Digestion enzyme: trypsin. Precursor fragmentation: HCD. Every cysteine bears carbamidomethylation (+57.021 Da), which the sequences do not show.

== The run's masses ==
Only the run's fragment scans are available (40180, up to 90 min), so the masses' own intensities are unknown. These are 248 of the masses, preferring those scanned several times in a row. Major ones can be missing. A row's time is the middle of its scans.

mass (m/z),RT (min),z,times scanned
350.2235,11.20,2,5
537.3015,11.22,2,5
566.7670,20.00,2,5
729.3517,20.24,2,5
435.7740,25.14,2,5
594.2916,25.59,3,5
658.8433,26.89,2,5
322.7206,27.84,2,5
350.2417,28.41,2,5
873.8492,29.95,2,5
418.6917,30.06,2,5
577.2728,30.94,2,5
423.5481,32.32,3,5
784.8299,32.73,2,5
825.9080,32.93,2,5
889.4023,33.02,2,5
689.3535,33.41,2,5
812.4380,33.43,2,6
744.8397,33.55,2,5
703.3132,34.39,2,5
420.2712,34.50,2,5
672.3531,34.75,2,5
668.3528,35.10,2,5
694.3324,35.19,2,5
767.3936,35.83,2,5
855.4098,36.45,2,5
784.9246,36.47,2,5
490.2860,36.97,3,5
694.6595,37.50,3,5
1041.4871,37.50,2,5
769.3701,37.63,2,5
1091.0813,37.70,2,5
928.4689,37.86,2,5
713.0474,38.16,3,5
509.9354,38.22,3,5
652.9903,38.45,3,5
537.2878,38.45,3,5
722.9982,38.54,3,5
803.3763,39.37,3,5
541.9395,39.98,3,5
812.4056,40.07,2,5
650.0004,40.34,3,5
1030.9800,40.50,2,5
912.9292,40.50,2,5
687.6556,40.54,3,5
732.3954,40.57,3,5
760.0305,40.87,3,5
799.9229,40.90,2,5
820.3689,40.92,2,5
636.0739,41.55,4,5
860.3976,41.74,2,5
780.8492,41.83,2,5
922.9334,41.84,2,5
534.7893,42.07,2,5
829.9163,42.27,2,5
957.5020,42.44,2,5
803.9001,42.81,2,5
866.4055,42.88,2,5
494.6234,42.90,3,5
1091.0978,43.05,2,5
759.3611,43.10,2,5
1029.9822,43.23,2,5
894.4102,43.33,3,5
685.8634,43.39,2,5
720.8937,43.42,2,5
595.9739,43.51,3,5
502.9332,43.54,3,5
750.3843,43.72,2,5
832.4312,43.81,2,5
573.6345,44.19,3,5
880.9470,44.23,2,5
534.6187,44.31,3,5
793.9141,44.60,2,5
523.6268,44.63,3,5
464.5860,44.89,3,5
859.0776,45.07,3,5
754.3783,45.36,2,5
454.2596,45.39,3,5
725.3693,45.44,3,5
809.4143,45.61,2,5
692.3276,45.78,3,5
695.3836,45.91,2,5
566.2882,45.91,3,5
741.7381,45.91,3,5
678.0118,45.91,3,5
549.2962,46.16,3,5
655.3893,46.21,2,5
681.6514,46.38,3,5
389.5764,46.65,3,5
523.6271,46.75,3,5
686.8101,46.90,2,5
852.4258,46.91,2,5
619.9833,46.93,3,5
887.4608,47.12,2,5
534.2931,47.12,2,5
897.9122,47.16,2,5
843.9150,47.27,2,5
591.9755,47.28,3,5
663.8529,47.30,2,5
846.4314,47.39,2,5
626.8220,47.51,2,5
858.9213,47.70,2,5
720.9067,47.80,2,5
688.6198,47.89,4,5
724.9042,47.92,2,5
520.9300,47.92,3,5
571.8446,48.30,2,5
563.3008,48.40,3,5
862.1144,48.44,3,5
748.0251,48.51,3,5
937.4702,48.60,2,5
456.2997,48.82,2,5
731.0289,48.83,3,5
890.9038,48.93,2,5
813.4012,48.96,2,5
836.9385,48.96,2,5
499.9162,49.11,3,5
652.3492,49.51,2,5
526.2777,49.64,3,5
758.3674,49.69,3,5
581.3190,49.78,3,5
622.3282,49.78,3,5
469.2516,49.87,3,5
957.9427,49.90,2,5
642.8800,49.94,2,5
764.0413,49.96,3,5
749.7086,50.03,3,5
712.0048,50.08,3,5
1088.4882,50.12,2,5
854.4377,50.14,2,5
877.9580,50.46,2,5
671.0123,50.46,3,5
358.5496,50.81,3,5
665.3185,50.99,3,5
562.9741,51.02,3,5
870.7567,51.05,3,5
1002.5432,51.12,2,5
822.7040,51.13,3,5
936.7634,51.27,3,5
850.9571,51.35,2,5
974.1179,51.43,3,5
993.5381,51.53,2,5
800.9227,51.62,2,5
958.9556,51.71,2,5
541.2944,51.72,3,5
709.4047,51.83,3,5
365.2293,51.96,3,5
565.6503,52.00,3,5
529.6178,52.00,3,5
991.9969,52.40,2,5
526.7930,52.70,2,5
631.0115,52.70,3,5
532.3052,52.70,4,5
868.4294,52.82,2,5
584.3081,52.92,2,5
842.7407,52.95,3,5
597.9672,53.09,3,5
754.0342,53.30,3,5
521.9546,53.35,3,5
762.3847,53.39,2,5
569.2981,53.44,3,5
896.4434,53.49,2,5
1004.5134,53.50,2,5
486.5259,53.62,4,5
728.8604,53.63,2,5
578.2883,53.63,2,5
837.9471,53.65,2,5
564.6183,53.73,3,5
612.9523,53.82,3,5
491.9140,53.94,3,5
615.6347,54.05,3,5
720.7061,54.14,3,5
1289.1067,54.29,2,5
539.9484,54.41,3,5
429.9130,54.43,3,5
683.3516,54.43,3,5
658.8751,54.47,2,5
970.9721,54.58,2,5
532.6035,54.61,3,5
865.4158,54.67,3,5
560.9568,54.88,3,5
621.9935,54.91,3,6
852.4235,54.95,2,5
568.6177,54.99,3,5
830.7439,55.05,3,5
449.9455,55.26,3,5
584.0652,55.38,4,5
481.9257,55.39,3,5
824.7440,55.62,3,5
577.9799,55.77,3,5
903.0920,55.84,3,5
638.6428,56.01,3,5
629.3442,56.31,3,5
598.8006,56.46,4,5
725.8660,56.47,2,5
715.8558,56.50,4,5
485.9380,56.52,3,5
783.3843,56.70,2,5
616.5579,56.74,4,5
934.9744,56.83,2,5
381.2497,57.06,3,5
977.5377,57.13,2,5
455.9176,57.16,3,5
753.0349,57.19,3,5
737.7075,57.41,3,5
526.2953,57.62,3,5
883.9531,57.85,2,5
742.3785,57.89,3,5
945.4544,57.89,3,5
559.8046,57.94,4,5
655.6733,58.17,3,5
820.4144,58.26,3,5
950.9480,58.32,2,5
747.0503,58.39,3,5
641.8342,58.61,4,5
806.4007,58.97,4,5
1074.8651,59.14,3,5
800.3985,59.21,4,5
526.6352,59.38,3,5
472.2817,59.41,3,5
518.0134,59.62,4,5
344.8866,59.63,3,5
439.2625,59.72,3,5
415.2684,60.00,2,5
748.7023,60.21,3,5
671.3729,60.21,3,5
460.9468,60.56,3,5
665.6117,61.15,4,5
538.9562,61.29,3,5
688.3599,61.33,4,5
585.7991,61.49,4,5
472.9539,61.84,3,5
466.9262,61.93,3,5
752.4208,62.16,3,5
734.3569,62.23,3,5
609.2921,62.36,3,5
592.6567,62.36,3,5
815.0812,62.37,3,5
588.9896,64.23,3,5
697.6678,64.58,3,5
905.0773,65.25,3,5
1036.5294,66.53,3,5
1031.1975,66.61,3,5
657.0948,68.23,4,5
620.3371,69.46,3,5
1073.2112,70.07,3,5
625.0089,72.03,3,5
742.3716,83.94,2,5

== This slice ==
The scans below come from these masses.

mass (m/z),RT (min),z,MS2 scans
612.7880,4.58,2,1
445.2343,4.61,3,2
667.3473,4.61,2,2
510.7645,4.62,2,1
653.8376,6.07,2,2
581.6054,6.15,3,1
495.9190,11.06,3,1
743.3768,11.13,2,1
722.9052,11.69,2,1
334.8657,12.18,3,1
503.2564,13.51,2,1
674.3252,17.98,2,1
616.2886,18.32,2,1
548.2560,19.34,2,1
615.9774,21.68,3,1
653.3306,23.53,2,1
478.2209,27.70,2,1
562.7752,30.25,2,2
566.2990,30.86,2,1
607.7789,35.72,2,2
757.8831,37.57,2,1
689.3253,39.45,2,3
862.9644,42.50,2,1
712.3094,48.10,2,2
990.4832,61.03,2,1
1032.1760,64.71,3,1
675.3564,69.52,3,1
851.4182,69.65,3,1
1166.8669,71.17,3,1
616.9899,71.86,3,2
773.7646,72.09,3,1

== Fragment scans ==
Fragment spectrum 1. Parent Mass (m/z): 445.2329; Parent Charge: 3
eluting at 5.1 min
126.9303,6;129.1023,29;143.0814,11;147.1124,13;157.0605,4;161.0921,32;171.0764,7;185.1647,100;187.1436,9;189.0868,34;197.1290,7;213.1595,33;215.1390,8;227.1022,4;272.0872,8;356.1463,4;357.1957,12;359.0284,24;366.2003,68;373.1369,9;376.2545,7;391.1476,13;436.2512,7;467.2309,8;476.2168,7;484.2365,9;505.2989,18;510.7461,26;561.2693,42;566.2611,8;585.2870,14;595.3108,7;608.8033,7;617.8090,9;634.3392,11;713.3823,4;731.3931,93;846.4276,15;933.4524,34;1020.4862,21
Interpretation: VLTSSDPEEKTK
How sure: 0.99
Other possibilities: none in contention
Fragment annotation: 129.10 is y1-18, 147.11 is y1, 161.09 is int TS-28, 171.08 is int TS-18, 185.16 is a2, 187.14 is int LT-28, 189.09 is int TS, 197.13 is int LT-18, 213.16 is b2, 215.14 is int LT, 227.10 is int PE, 356.15 is int PEE, 357.20 is y6-18^2+, 366.20 is y6^2+, 376.25 is y3, 391.15 is int TSSD, 467.23 is y8^2+, 484.24 is int PEEK, 505.30 is y4, 510.75 is y9^2+, 561.27 is y10^2+, 585.29 is b6-18, 608.80 is y11-18^2+, 617.81 is y11^2+, 634.34 is y5, 713.38 is y6-18, 731.39 is y6, 846.43 is y7, 933.45 is y8, 1020.49 is y9

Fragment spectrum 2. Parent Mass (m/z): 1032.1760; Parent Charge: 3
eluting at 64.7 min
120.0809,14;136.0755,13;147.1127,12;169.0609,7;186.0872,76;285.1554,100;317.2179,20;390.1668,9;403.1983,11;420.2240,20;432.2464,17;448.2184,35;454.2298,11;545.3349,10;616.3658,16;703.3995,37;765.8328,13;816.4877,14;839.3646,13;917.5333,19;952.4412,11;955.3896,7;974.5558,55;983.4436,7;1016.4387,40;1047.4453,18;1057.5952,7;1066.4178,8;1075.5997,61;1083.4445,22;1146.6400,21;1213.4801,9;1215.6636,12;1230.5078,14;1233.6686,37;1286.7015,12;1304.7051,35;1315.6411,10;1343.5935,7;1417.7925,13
Interpretation: GQVYPEGNQSNNNQFLASATGTISAIDGLK
How sure: 0.99
Other possibilities: none in contention
Fragment annotation: 120.08 is imm. F, 136.08 is imm. Y, 147.11 is y1, 169.06 is b2-17, 186.09 is b2, 285.16 is b3, 317.22 is y3, 390.17 is int YPE, 420.22 is a4, 432.25 is y4, 448.22 is b4, 545.33 is y5, 616.37 is y6, 703.40 is y7, 816.49 is y8, 917.53 is y9, 974.56 is y10, 1057.60 is y11-18, 1075.60 is y11, 1146.64 is y12, 1215.66 is y13-18, 1233.67 is y13, 1286.70 is y14-18, 1304.71 is y14, 1315.64 is y26-17^2+, 1417.79 is y15

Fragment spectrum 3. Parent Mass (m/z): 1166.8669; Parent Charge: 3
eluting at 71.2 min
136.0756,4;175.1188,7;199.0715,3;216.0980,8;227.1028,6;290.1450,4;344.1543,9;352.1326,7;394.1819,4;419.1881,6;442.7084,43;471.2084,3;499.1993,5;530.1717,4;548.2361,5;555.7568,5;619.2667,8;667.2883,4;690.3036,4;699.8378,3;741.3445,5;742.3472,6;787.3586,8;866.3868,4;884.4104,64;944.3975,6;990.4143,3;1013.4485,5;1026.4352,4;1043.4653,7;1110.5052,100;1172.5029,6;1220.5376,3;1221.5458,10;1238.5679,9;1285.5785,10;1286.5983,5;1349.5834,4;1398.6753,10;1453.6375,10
Interpretation: FGM(+15.99)FPANYVELIEDSSEVSQQPEPPAAEEDR at M+1
How sure: 0.99
Other possibilities: none in contention
Fragment annotation: 136.08 is imm. Y, 175.12 is y1, 216.10 is int SQ, 227.10 is int PE, 290.15 is y2, 344.15 is int SQQ, 352.13 is b3, 394.18 is y7^2+, 419.19 is y3, 442.71 is y8^2+, 471.21 is a4, 499.20 is b4, 548.24 is y4, 555.76 is y10^2+, 619.27 is y5, 667.29 is b6, 690.30 is y6, 787.36 is y7, 884.41 is y8, 944.40 is b8, 1013.45 is y9, 1026.44 is b9-17, 1043.47 is b9, 1110.51 is y10, 1172.50 is b10, 1221.55 is y11-17, 1238.57 is y11, 1285.58 is b11, 1349.58 is y12-17, 1398.68 is b12

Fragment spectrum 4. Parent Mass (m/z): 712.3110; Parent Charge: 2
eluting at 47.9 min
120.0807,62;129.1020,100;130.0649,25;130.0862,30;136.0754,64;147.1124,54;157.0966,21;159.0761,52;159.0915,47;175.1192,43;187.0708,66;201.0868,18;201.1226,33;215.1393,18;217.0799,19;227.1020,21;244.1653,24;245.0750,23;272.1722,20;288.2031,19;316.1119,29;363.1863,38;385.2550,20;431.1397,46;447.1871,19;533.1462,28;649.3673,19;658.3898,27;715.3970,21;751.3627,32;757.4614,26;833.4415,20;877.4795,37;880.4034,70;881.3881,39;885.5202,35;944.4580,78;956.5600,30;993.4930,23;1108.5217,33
Interpretation: DAEDIEAW(+31.99)VSEK
How sure: 0.85
Other possibilities: none in contention
Fragment annotation: 129.10 is y1-18, 130.09 is y1-17, 147.11 is y1, 159.08 is a2, 159.09 is imm. W, 187.07 is b2, 316.11 is b3, 363.19 is y3, 431.14 is b4, 751.36 is y6, 880.40 is y7, 993.49 is y8, 1108.52 is y9

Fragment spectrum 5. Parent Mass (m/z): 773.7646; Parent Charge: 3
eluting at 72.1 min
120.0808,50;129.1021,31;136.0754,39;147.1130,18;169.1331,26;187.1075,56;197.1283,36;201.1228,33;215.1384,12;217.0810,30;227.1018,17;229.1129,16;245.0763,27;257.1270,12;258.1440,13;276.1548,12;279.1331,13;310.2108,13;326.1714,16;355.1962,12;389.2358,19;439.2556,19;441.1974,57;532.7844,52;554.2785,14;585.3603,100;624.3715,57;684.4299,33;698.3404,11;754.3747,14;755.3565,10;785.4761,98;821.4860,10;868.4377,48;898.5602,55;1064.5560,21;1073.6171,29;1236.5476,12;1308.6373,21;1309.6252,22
Interpretation: DEPEKVGIPVEDLLTVPVIEK
How sure: 0.99
Other possibilities: none in contention
Fragment annotation: 129.10 is y1-18, 147.11 is y1, 169.13 is int PV-28, 197.13 is int PV, 201.12 is int TV, 215.14 is int LT, 217.08 is a2, 227.10 is int EP, 245.08 is b2, 258.14 is y2-18, 276.15 is y2, 310.21 is int IPV, 326.17 is int PVE, 355.20 is int PEK, 389.24 is y3, 439.26 is int IPVE, 441.20 is int PVED, 532.78 is b10^2+, 554.28 is int PVEDL, 585.36 is y5, 624.37 is int PEKVGI, 684.43 is y6, 698.34 is b6, 755.36 is b7, 785.48 is y7, 868.44 is b8, 898.56 is y8, 1064.56 is b10, 1308.64 is b12

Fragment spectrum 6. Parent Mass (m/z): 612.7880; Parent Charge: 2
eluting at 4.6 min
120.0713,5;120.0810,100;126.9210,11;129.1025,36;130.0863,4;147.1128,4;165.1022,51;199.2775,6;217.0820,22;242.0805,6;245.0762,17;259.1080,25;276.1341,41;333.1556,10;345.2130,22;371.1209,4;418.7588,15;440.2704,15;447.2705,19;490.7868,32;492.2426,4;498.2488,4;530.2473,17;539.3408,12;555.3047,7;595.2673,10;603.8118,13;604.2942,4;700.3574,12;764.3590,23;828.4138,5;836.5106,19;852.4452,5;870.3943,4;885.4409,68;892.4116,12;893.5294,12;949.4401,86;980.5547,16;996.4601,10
Interpretation: FQGGAGSQM(+15.99)PTK
How sure: 0.99
Other possibilities: none in contention
Fragment annotation: 120.08 is imm. F, 129.10 is y1-18, 130.09 is y1-17, 147.11 is y1, 259.11 is b2-17, 276.13 is b2, 333.16 is b3, 345.21 is y3, 530.25 is y11-18^2+, 700.36 is y7-64, 764.36 is y7, 885.44 is y10-64, 892.41 is y9, 949.44 is y10

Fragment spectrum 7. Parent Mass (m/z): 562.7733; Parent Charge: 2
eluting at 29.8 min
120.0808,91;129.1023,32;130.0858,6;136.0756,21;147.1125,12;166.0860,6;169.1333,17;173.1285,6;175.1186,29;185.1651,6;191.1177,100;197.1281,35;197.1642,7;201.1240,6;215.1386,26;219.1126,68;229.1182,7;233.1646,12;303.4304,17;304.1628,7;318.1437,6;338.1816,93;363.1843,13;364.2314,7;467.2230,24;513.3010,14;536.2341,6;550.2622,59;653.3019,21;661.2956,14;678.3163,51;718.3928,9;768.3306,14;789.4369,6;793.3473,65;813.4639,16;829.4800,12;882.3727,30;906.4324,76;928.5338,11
Interpretation: AFLDQPDYR
How sure: 0.99
Other possibilities: none in contention
Fragment annotation: 120.08 is imm. F, 136.08 is imm. Y, 175.12 is y1, 191.12 is a2, 201.12 is int LD-28, 219.11 is b2, 229.12 is int LD, 338.18 is y2, 550.26 is y4, 661.30 is y5-17, 678.32 is y5, 793.35 is y6, 906.43 is y7

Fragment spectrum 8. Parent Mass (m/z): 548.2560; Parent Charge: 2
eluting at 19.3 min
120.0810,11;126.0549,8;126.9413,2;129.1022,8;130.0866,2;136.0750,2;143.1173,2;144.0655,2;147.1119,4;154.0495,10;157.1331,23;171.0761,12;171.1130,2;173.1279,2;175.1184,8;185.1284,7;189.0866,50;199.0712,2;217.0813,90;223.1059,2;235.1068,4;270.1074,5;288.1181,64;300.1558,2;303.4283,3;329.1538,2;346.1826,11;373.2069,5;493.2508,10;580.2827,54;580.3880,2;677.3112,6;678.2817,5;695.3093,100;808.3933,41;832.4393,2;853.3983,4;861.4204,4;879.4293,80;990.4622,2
Interpretation: SEAIDSFGNR
How sure: 0.99
Other possibilities: none in contention
Fragment annotation: 120.08 is imm. F, 157.13 is int AI-28, 175.12 is y1, 185.13 is int AI, 189.09 is a2, 199.07 is b2-18, 217.08 is b2, 235.11 is int SF, 270.11 is b3-18, 288.12 is b3, 300.16 is int AID, 329.15 is y3-17, 346.18 is y3, 493.25 is y4, 580.28 is y5, 678.28 is y6-17, 695.31 is y6, 808.39 is y7, 861.42 is y8-18, 879.43 is y8, 990.46 is y9-18

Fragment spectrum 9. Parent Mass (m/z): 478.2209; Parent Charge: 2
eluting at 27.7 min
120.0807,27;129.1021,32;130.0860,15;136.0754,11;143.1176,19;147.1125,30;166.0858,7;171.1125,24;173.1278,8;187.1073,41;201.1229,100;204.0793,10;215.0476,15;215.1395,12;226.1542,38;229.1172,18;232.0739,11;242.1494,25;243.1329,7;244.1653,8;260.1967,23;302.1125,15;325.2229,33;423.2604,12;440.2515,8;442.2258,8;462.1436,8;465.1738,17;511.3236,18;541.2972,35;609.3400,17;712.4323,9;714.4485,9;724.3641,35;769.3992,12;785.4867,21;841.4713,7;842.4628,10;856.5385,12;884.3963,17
Interpretation: ACDWYLK
How sure: 0.99
Other possibilities: none in contention
Fragment annotation: 129.10 is y1-18, 130.09 is y1-17, 136.08 is imm. Y, 147.11 is y1, 204.08 is a2, 232.07 is b2, 260.20 is y2, 423.26 is y3, 462.14 is int CDW, 465.17 is int DWY, 609.34 is y4, 724.36 is y5, 884.40 is y6

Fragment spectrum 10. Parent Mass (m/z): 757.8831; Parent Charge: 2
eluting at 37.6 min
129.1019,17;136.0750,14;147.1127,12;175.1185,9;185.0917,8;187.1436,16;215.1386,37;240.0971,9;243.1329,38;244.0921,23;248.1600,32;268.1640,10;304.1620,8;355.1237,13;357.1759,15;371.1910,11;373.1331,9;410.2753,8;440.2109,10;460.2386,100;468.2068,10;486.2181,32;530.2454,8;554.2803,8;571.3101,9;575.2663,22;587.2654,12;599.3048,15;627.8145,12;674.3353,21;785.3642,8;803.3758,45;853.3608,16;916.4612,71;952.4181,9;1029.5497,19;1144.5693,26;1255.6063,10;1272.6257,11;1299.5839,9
Interpretation: IEQDIIEVDPDTK
How sure: 0.99
Other possibilities: none in contention
Fragment annotation: 129.10 is y1-18, 147.11 is y1, 215.14 is a2, 243.13 is b2, 244.09 is int QD, 248.16 is y2, 355.12 is int EQD-18, 357.18 is int QDI, 371.19 is b3, 373.13 is int EQD, 460.24 is y4, 468.21 is b4-18, 486.22 is b4, 571.31 is a5, 575.27 is y5, 599.30 is b5, 627.81 is y11-18^2+, 674.34 is y6, 785.36 is y7-18, 803.38 is y7, 916.46 is y8, 1029.55 is y9, 1144.57 is y10, 1255.61 is y11-17, 1272.63 is y11

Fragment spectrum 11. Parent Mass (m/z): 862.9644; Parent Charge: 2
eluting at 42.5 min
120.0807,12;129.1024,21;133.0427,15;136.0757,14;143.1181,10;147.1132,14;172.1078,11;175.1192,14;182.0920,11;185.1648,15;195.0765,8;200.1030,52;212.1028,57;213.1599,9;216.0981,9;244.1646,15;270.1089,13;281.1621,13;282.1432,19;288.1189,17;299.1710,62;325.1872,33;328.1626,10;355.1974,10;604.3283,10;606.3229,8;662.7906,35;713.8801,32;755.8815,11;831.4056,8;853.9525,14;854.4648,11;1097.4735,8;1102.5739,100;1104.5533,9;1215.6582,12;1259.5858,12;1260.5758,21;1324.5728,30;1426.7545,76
Interpretation: QAVPNLPNSSIENTLK
How sure: 0.90
Other possibilities: none in contention
Fragment annotation: 129.10 is y1-18, 147.11 is y1, 172.11 is a2, 182.09 is b2-18, 200.10 is b2, 212.10 is int PN, 216.10 is int NT, 281.16 is b3-18, 282.14 is b3-17, 299.17 is b3, 325.19 is int PNL, 604.33 is y5, 606.32 is b6-17, 713.88 is y13^2+, 853.95 is prec-18^2+, 1102.57 is y10, 1215.66 is y11, 1426.75 is y13

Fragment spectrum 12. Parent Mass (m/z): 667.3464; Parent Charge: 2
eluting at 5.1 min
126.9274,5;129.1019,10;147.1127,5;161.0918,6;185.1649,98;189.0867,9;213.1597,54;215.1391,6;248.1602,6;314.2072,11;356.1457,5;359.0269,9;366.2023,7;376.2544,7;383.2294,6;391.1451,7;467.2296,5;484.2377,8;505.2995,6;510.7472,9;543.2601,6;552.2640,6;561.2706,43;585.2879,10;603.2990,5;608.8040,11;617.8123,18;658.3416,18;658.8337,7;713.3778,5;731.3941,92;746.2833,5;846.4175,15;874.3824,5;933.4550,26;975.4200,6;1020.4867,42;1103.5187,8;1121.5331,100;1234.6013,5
Same neutral mass as scan 1, at another charge and at about the same time. Shared peaks include scan 1's y6^2+, y7, y8, y8^2+, y9, y9^2+, y10^2+ and y11^2+.
Interpretation: VLTSSDPEEKTK
How sure: 0.99
Other possibilities: none in contention
Fragment annotation: 129.10 is y1-18, 147.11 is y1, 161.09 is int TS-28, 185.16 is a2, 189.09 is int TS, 213.16 is b2, 215.14 is int LT, 248.16 is y2, 314.21 is b3, 356.15 is int PEE, 366.20 is y6^2+, 376.25 is y3, 383.23 is b4-18, 391.15 is int TSSD, 467.23 is y8^2+, 484.24 is int PEEK, 505.30 is y4, 510.75 is y9^2+, 552.26 is y10-18^2+, 561.27 is y10^2+, 585.29 is b6-18, 603.30 is b6, 608.80 is y11-18^2+, 617.81 is y11^2+, 658.34 is prec-18^2+, 658.83 is prec-17^2+, 713.38 is y6-18, 731.39 is y6, 846.42 is y7, 933.46 is y8, 1020.49 is y9, 1103.52 is y10-18, 1121.53 is y10

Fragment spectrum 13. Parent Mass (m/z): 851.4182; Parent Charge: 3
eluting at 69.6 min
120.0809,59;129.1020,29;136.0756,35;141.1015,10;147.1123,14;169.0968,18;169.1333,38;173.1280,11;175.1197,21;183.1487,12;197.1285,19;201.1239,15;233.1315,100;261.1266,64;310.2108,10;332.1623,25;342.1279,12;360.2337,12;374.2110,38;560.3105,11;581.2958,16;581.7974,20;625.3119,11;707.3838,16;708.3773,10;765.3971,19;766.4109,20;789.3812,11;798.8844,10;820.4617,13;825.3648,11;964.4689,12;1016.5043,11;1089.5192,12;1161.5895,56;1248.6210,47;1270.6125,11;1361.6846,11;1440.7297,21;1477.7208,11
Interpretation: M(+15.99)ILSYFTTTDISPEDIFAEGKR at M+2
How sure: 0.99
Other possibilities: none in contention
Fragment annotation: 120.08 is imm. F, 136.08 is imm. Y, 173.13 is int LS-28, 175.12 is y1, 197.13 is b2-64, 201.12 is int LS, 233.13 is a2, 261.13 is b2, 310.21 is b3-64, 342.13 is int PED, 360.23 is y3, 374.21 is b3, 560.31 is y5, 581.30 is y10^2+, 581.80 is y10^2+ 13C, 707.38 is y6, 789.38 is y14^2+, 820.46 is y7, 1161.59 is y10, 1248.62 is y11, 1361.68 is y12

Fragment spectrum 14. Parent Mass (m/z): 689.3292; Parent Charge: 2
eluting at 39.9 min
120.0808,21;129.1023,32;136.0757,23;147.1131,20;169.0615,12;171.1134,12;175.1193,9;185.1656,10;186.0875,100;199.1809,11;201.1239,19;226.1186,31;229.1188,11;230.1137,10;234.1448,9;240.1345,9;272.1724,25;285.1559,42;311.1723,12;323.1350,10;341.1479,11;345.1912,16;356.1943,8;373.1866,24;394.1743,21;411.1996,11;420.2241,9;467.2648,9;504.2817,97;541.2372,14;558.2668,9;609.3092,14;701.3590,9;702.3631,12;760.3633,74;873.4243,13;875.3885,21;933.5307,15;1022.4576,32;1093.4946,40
Interpretation: ANVAFDPDQWSK
How sure: 0.90
Other possibilities: none in contention
Fragment annotation: 120.08 is imm. F, 129.10 is y1-18, 147.11 is y1, 169.06 is b2-17, 171.11 is int VA, 186.09 is b2, 234.14 is y2, 285.16 is b3, 341.15 is int PDQ, 356.19 is b4, 420.22 is y3, 760.36 is y6, 875.39 is y7, 1022.46 is y8, 1093.49 is y9

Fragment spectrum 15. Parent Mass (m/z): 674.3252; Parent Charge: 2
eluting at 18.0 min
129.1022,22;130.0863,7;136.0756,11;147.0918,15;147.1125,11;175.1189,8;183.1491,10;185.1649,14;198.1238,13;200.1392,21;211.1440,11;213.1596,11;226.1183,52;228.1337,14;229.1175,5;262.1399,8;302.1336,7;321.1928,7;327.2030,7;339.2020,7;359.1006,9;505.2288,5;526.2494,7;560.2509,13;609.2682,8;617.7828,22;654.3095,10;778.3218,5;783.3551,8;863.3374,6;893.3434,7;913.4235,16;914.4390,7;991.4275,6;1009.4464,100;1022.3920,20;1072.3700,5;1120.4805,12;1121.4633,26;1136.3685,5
Interpretation: IPQPEEGATYDK
How sure: 0.99
Other possibilities: none in contention
Fragment annotation: 129.10 is y1-18, 130.09 is y1-17, 136.08 is imm. Y, 147.11 is y1, 183.15 is a2, 198.12 is int PQ-28, 211.14 is b2, 226.12 is int PQ, 262.14 is y2, 321.19 is b3-18, 339.20 is b3, 505.23 is y9^2+, 526.25 is y4, 560.25 is y10-18^2+, 609.27 is y11-17^2+, 617.78 is y11^2+, 654.31 is y6, 783.36 is y7, 991.43 is y9-18, 1009.45 is y9, 1120.48 is y10-17

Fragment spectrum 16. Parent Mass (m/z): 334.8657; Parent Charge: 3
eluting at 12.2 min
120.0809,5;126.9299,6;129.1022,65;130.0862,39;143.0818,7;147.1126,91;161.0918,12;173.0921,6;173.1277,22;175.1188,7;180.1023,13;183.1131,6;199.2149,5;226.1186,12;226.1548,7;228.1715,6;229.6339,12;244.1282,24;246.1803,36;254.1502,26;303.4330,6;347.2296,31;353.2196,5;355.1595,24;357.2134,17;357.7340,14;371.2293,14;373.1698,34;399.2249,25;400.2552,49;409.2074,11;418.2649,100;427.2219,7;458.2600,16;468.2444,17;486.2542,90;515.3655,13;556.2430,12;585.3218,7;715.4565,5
Interpretation: DKELVATVK
How sure: 0.98
Other possibilities: none in contention
Fragment annotation: 129.10 is y1-18, 130.09 is y1-17, 147.11 is y1, 173.09 is int AT, 226.12 is b2-18, 228.17 is y2-18, 244.13 is b2, 246.18 is y2, 347.23 is y3, 355.16 is b3-18, 371.23 is y7-18^2+, 373.17 is b3, 400.26 is y4-18, 418.26 is y4, 458.26 is a4, 468.24 is b4-18, 486.25 is b4, 585.32 is b5

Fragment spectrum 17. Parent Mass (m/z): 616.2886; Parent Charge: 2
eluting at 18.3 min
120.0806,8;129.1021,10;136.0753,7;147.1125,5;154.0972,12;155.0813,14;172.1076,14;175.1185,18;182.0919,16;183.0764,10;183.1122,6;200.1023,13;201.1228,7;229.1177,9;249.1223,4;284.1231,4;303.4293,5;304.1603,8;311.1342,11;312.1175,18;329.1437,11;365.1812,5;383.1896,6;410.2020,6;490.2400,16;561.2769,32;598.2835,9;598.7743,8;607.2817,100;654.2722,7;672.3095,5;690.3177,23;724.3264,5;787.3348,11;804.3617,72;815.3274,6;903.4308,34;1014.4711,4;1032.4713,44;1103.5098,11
Interpretation: QAEVNEAWER
How sure: 0.99
Other possibilities: none in contention
Fragment annotation: 172.11 is a2, 175.12 is y1, 182.09 is b2-18, 183.08 is b2-17, 200.10 is b2, 201.12 is int EV-28, 229.12 is int EV, 304.16 is y2, 311.13 is b3-18, 312.12 is b3-17, 329.14 is b3, 410.20 is b4-18, 490.24 is y3, 561.28 is y4, 607.28 is prec-18^2+, 654.27 is b6-17, 672.31 is y5-18, 690.32 is y5, 724.33 is b7-18, 787.33 is y6-17, 804.36 is y6, 903.43 is y7, 1032.47 is y8, 1103.51 is y9

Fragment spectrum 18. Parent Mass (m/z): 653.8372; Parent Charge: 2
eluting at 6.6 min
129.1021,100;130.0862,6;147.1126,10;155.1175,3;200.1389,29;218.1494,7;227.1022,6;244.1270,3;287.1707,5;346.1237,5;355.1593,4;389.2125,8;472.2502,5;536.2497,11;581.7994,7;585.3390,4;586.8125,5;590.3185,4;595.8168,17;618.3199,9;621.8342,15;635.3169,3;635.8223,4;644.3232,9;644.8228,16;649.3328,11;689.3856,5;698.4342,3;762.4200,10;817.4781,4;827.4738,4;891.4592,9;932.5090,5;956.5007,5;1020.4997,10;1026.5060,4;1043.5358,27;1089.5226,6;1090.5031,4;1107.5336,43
Interpretation: AKSEELLM(+15.99)NQK
How sure: 0.99
Other possibilities: none in contention
Fragment annotation: 129.10 is y1-18, 130.09 is y1-17, 147.11 is y1, 200.14 is b2, 287.17 is b3, 346.12 is int SEE, 389.21 is y3, 472.25 is y4-64, 536.25 is y4, 585.34 is y5-64, 618.32 is y10^2+, 621.83 is prec-64^2+, 649.33 is y5, 762.42 is y6, 891.46 is y7, 956.50 is y8-64, 1020.50 is y8, 1043.54 is y9-64, 1089.52 is y9-18, 1090.50 is y9-17, 1107.53 is y9

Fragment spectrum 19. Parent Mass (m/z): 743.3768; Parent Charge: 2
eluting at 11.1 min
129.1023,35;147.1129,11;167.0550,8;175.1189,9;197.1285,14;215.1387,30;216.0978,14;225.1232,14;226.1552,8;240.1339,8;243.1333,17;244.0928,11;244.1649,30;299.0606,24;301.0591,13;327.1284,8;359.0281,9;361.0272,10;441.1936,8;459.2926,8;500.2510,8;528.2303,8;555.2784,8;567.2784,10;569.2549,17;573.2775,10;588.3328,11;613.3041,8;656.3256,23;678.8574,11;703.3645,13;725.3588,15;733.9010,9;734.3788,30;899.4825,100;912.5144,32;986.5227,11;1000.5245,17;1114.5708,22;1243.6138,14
Interpretation: ELENTPVDESKPK
How sure: 0.99
Other possibilities: none in contention
Fragment annotation: 129.10 is y1-18, 147.11 is y1, 197.13 is int PV, 215.14 is a2, 216.10 is int NT, 225.12 is b2-18, 226.16 is y2-18, 243.13 is b2, 244.09 is int EN, 244.16 is y2, 441.19 is int PVDE, 459.29 is y4, 528.23 is int PVDES, 569.25 is b5-18, 588.33 is y5, 613.30 is y11-18^2+, 656.33 is int PVDESK, 678.86 is y12^2+, 703.36 is y6, 899.48 is y8, 1000.52 is y9, 1114.57 is y10, 1243.61 is y11

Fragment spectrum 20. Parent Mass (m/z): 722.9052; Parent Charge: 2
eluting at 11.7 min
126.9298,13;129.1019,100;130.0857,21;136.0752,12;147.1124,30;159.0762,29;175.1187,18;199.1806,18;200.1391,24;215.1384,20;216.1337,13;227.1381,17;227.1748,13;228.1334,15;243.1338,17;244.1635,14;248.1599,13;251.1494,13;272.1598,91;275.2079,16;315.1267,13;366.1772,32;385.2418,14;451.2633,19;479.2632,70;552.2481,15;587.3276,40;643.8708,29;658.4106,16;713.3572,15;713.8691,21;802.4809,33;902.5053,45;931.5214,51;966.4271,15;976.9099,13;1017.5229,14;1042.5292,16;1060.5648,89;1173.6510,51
Interpretation: SALLEEAEQAKKK
How sure: 0.99
Other possibilities: none in contention
Fragment annotation: 129.10 is y1-18, 130.09 is y1-17, 147.11 is y1, 159.08 is b2, 199.18 is int LL-28, 200.14 is int AK, 215.14 is int LE-28, 227.17 is int LL, 243.13 is int LE, 244.16 is a3, 272.16 is b3, 275.21 is y2, 385.24 is b4, 587.33 is y10^2+, 643.87 is y11^2+, 802.48 is y7, 931.52 is y8, 1060.56 is y9, 1173.65 is y10

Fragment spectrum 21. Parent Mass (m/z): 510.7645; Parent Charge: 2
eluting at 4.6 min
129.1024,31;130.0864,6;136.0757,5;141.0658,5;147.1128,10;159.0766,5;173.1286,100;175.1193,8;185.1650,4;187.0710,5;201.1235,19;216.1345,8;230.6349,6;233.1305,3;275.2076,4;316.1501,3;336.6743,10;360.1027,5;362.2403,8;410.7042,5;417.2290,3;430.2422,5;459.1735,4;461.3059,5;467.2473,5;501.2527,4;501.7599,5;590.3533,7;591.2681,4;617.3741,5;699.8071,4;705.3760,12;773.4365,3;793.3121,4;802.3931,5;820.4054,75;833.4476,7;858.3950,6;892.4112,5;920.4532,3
Interpretation: SIDDEVSKK
How sure: 0.99
Other possibilities: none in contention
Fragment annotation: 129.10 is y1-18, 130.09 is y1-17, 147.11 is y1, 173.13 is a2, 201.12 is b2, 216.13 is int SK, 275.21 is y2, 316.15 is b3, 360.10 is int DDE, 362.24 is y3, 410.70 is y7^2+, 459.17 is int DDEV, 461.31 is y4, 467.25 is y8^2+, 501.76 is prec-18^2+, 590.35 is y5, 705.38 is y6, 802.39 is y7-18, 820.41 is y7

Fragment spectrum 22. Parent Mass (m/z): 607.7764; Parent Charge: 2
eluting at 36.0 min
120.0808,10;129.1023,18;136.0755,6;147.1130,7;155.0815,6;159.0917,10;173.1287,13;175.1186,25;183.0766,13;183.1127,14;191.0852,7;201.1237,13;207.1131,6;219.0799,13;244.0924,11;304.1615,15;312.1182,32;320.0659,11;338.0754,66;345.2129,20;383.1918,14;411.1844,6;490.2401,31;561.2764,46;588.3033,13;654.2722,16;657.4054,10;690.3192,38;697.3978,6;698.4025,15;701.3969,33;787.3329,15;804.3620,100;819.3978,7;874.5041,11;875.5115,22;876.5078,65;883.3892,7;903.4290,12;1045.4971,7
Relative to scan 17, the neutral mass is about 17.02 Da lighter. Shared peaks include that scan's y1, y2, y3, y4, y5, y6 and y7. Shifted by that mass: that scan's b2 to 183.08, b3 to 312.12.
Interpretation: (-17.03)-QAEVNEAWER
How sure: 0.99
Other possibilities: none in contention
Fragment annotation: 155.08 is a2, 159.09 is imm. W, 175.12 is y1, 183.08 is b2, 244.09 is int NE, 304.16 is y2, 312.12 is b3, 383.19 is a4, 411.18 is b4, 490.24 is y3, 561.28 is y4, 654.27 is b6, 690.32 is y5, 787.33 is y6-17, 804.36 is y6, 903.43 is y7

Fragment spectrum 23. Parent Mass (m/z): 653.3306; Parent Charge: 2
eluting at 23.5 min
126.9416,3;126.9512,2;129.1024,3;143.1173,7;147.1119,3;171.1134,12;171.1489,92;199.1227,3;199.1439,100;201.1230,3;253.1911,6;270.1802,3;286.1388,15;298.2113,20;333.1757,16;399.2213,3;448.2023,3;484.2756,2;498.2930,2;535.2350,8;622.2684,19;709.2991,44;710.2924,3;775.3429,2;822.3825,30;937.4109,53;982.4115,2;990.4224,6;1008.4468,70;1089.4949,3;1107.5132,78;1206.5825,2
Interpretation: VVVADLSSSDGEK
How sure: 0.99
Other possibilities: none in contention
Fragment annotation: 129.10 is y1-18, 143.12 is int VA-28, 147.11 is y1, 171.11 is int VA, 171.15 is a2, 199.14 is b2, 201.12 is int LS, 270.18 is int VVA, 286.14 is int VAD, 298.21 is b3, 333.18 is y3, 399.22 is int VADL, 448.20 is y4, 484.28 is b5, 535.24 is y5, 622.27 is y6, 709.30 is y7, 822.38 is y8, 937.41 is y9, 1008.45 is y10, 1089.49 is y11-18, 1107.51 is y11, 1206.58 is y12

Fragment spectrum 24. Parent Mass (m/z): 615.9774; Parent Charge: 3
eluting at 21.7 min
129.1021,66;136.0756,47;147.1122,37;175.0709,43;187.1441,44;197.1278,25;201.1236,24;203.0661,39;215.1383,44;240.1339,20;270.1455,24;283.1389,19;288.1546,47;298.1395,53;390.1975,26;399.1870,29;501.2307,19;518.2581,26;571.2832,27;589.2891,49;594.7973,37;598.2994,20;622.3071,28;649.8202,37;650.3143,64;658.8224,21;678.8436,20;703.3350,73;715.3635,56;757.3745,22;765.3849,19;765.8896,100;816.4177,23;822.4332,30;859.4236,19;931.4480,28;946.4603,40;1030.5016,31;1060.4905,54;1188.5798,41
Interpretation: DSLTLQKEDLNAQNEK
How sure: 0.99
Other possibilities: none in contention
Fragment annotation: 129.10 is y1-18, 147.11 is y1, 175.07 is a2, 187.14 is int LT-28, 197.13 is int LT-18, 201.12 is int SL, 203.07 is b2, 215.14 is int LT, 288.15 is a3, 298.14 is b3-18, 390.20 is y3, 399.19 is b4-18, 501.23 is y4-17, 518.26 is y4, 571.28 is y5-18, 589.29 is y5, 594.80 is y10^2+, 649.82 is y11-18^2+, 650.31 is y11-17^2+, 658.82 is y11^2+, 703.34 is y6, 715.36 is y12^2+, 757.37 is y13-17^2+, 765.89 is y13^2+, 816.42 is y7, 822.43 is y14^2+, 931.45 is y8, 1030.50 is b9, 1060.49 is y9, 1188.58 is y10

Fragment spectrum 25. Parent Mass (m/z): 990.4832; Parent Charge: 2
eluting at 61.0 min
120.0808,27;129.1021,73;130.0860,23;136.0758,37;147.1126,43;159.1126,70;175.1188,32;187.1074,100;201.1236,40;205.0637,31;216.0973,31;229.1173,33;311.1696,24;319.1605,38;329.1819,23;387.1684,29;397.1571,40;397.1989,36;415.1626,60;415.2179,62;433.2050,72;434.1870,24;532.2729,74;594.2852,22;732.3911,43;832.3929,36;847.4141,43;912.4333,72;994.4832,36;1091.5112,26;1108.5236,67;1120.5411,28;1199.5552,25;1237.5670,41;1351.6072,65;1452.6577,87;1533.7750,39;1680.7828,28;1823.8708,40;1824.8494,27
Interpretation: SVIDLTNENFDSIVNGDK
How sure: 0.99
Other possibilities: none in contention
Fragment annotation: 120.08 is imm. F, 129.10 is y1-18, 130.09 is y1-17, 147.11 is y1, 159.11 is a2, 187.11 is b2, 201.12 is int SI, 216.10 is int TN, 229.12 is int ID, 311.17 is int LTN-18, 319.16 is y3, 329.18 is int LTN, 415.22 is b4, 433.21 is y4, 532.27 is y5, 732.39 is y7, 847.41 is y8, 994.48 is y9, 1108.52 is y10, 1237.57 is y11, 1351.61 is y12, 1452.66 is y13, 1680.78 is y15

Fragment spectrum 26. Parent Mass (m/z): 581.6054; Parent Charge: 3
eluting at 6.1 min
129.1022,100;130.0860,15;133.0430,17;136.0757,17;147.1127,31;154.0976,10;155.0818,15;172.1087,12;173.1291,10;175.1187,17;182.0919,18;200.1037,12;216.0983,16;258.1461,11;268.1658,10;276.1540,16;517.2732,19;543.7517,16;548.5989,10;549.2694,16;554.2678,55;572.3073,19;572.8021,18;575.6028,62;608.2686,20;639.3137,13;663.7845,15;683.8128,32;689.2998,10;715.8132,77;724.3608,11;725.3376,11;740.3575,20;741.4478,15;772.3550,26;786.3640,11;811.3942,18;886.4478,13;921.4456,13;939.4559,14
Interpretation: QAISQEM(+15.99)QSYREEK
How sure: 0.99
Other possibilities: none in contention
Fragment annotation: 129.10 is y1-18, 130.09 is y1-17, 136.08 is imm. Y, 147.11 is y1, 172.11 is a2, 182.09 is b2-18, 200.10 is b2, 216.10 is int SQ, 258.15 is y2-18, 276.15 is y2, 543.75 is y8^2+, 575.60 is prec-18^3+, 608.27 is y9^2+, 639.31 is b6-18, 663.78 is y10-17^2+, 683.81 is y11-64^2+, 715.81 is y11^2+, 724.36 is y5, 740.36 is y12-64^2+, 772.36 is y12^2+, 811.39 is y6, 921.45 is y7-18, 939.46 is y7

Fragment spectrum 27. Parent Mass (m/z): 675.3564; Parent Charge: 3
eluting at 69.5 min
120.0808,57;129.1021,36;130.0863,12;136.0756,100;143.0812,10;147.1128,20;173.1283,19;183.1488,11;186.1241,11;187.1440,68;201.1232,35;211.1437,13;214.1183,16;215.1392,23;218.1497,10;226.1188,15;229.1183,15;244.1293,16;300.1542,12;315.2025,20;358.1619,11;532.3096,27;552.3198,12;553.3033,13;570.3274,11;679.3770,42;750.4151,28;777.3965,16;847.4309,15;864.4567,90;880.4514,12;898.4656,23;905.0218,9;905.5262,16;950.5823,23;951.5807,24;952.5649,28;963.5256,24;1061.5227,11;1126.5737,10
Interpretation: AATLNVAEQYVNAFSNLAK
How sure: 0.99
Other possibilities: none in contention
Fragment annotation: 120.08 is imm. F, 129.10 is y1-18, 130.09 is y1-17, 136.08 is imm. Y, 143.08 is b2, 147.11 is y1, 186.12 is int NV-28, 187.14 is int TL-28, 201.12 is y2-17, 214.12 is int NV, 215.14 is int TL, 218.15 is y2, 226.12 is b3-18, 244.13 is b3, 300.15 is int VAE, 532.31 is y5, 553.30 is b6-17, 570.33 is b6, 679.38 is y6, 750.42 is y7, 777.40 is y14^2+, 847.43 is y8-17, 864.46 is y8, 880.45 is b9-18, 898.47 is b9, 963.53 is y9, 1061.52 is b10

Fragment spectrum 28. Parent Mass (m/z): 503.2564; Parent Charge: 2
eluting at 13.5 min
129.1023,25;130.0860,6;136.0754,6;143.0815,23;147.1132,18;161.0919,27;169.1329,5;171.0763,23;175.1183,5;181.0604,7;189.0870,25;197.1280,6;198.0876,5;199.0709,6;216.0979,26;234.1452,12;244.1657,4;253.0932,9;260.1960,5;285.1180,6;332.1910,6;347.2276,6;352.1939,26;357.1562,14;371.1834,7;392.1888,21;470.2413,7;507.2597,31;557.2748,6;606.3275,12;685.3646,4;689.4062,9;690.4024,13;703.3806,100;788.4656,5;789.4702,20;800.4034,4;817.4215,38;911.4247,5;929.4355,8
Interpretation: STNPVCLSK
How sure: 0.99
Other possibilities: none in contention
Fragment annotation: 129.10 is y1-18, 130.09 is y1-17, 147.11 is y1, 161.09 is a2, 169.13 is int PV-28, 171.08 is b2-18, 189.09 is b2, 197.13 is int PV, 198.09 is int TN-18, 216.10 is int TN, 234.15 is y2, 285.12 is b3-18, 347.23 is y3, 352.19 is y6^2+, 357.16 is int PVC, 470.24 is int PVCL, 507.26 is y4, 557.27 is int PVCLS, 606.33 is y5, 685.36 is y6-18, 703.38 is y6, 800.40 is y7-17, 817.42 is y7

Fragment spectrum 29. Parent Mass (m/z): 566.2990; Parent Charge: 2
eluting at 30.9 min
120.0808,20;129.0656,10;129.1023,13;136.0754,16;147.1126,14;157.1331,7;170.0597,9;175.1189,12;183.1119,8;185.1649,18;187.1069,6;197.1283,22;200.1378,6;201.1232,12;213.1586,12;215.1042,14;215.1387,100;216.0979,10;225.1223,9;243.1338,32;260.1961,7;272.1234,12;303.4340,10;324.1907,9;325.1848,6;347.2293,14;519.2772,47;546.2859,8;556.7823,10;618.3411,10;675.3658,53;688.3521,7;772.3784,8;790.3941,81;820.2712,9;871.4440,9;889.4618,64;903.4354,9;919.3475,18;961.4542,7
Interpretation: EIVDGVGDSLK
How sure: 0.99
Other possibilities: none in contention
Fragment annotation: 129.10 is y1-18, 147.11 is y1, 183.11 is int SL-18, 185.16 is int IV-28, 187.11 is int VD-28, 201.12 is int SL, 213.16 is int IV, 215.10 is int VD, 215.14 is a2, 225.12 is b2-18, 243.13 is b2, 260.20 is y2, 272.12 is int VDG, 324.19 is b3-18, 347.23 is y3, 519.28 is y5, 618.34 is y6, 675.37 is y7, 772.38 is y8-18, 790.39 is y8, 871.44 is y9-18, 889.46 is y9

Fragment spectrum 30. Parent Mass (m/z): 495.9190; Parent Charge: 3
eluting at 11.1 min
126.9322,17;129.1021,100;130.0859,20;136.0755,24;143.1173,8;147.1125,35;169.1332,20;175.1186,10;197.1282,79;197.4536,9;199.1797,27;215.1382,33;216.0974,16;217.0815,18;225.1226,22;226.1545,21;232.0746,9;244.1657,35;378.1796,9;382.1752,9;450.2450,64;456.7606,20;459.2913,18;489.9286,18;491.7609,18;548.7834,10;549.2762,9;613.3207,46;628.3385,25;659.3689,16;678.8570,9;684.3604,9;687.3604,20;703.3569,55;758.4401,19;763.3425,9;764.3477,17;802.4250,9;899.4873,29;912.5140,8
Same neutral mass as scan 19, at another charge and at about the same time. Shared peaks include that scan's y1, y2, y4, y6, y8 and y12^2+.
Interpretation: ELENTPVDESKPK
How sure: 0.99
Other possibilities: none in contention
Fragment annotation: 129.10 is y1-18, 130.09 is y1-17, 147.11 is y1, 215.14 is a2, 225.12 is b2-18, 226.15 is y2-18, 244.17 is y2, 450.25 is y8^2+, 459.29 is y4, 491.76 is y9-18^2+, 548.78 is y10-18^2+, 549.28 is y10-17^2+, 678.86 is y12^2+, 703.36 is y6, 802.43 is y7, 899.49 is y8

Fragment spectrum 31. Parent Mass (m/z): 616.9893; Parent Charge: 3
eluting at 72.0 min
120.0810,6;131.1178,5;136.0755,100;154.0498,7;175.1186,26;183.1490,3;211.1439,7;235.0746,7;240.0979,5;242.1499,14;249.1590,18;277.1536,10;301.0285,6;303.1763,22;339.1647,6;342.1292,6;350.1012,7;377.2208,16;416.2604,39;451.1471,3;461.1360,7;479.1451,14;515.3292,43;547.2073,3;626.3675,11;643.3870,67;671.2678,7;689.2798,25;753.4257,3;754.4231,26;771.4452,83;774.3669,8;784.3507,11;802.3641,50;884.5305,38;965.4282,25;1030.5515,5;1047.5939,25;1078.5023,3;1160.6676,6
Interpretation: SM(+15.99)DEPLLYLQQVLQR
How sure: 0.99
Other possibilities: none in contention
Fragment annotation: 136.08 is imm. Y, 175.12 is y1, 183.15 is int PL-28, 211.14 is int PL, 235.07 is b2, 242.15 is int LQ, 249.16 is int LY-28, 277.15 is int LY, 303.18 is y2, 342.13 is int DEP, 350.10 is b3, 416.26 is y3, 451.15 is a4, 461.14 is b4-18, 479.15 is b4, 515.33 is y4, 643.39 is y5, 671.27 is b6-18, 689.28 is b6, 754.42 is y6-17, 771.45 is y6, 774.37 is a7, 784.35 is b7-18, 802.36 is b7, 884.53 is y7, 965.43 is b8, 1047.59 is y8, 1078.50 is b9, 1160.67 is y9

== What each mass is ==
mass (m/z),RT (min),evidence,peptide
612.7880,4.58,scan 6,FQGGAGSQM(+15.99)PTK
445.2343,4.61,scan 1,VLTSSDPEEKTK
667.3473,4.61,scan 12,VLTSSDPEEKTK
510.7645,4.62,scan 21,SIDDEVSKK
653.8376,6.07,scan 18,AKSEELLM(+15.99)NQK
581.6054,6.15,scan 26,QAISQEM(+15.99)QSYREEK
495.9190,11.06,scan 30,ELENTPVDESKPK
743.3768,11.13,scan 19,ELENTPVDESKPK
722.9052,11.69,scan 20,SALLEEAEQAKKK
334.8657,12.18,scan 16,DKELVATVK
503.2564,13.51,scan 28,STNPVCLSK
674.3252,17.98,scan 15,IPQPEEGATYDK
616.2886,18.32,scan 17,QAEVNEAWER
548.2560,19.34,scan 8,SEAIDSFGNR
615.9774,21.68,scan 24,DSLTLQKEDLNAQNEK
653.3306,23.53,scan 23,VVVADLSSSDGEK
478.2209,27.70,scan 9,ACDWYLK
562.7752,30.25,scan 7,AFLDQPDYR
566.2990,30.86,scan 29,EIVDGVGDSLK
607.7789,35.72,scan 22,(-17.03)-QAEVNEAWER
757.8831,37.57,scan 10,IEQDIIEVDPDTK
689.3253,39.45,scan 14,ANVAFDPDQWSK
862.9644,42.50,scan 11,QAVPNLPNSSIENTLK
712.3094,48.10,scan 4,DAEDIEAW(+31.99)VSEK
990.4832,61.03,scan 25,SVIDLTNENFDSIVNGDK
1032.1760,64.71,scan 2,GQVYPEGNQSNNNQFLASATGTISAIDGLK
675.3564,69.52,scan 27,AATLNVAEQYVNAFSNLAK
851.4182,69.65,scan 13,M(+15.99)ILSYFTTTDISPEDIFAEGKR at M+2
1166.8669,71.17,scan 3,FGM(+15.99)FPANYVELIEDSSEVSQQPEPPAAEEDR at M+1
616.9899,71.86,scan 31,SM(+15.99)DEPLLYLQQVLQR
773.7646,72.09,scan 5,DEPEKVGIPVEDLLTVPVIEK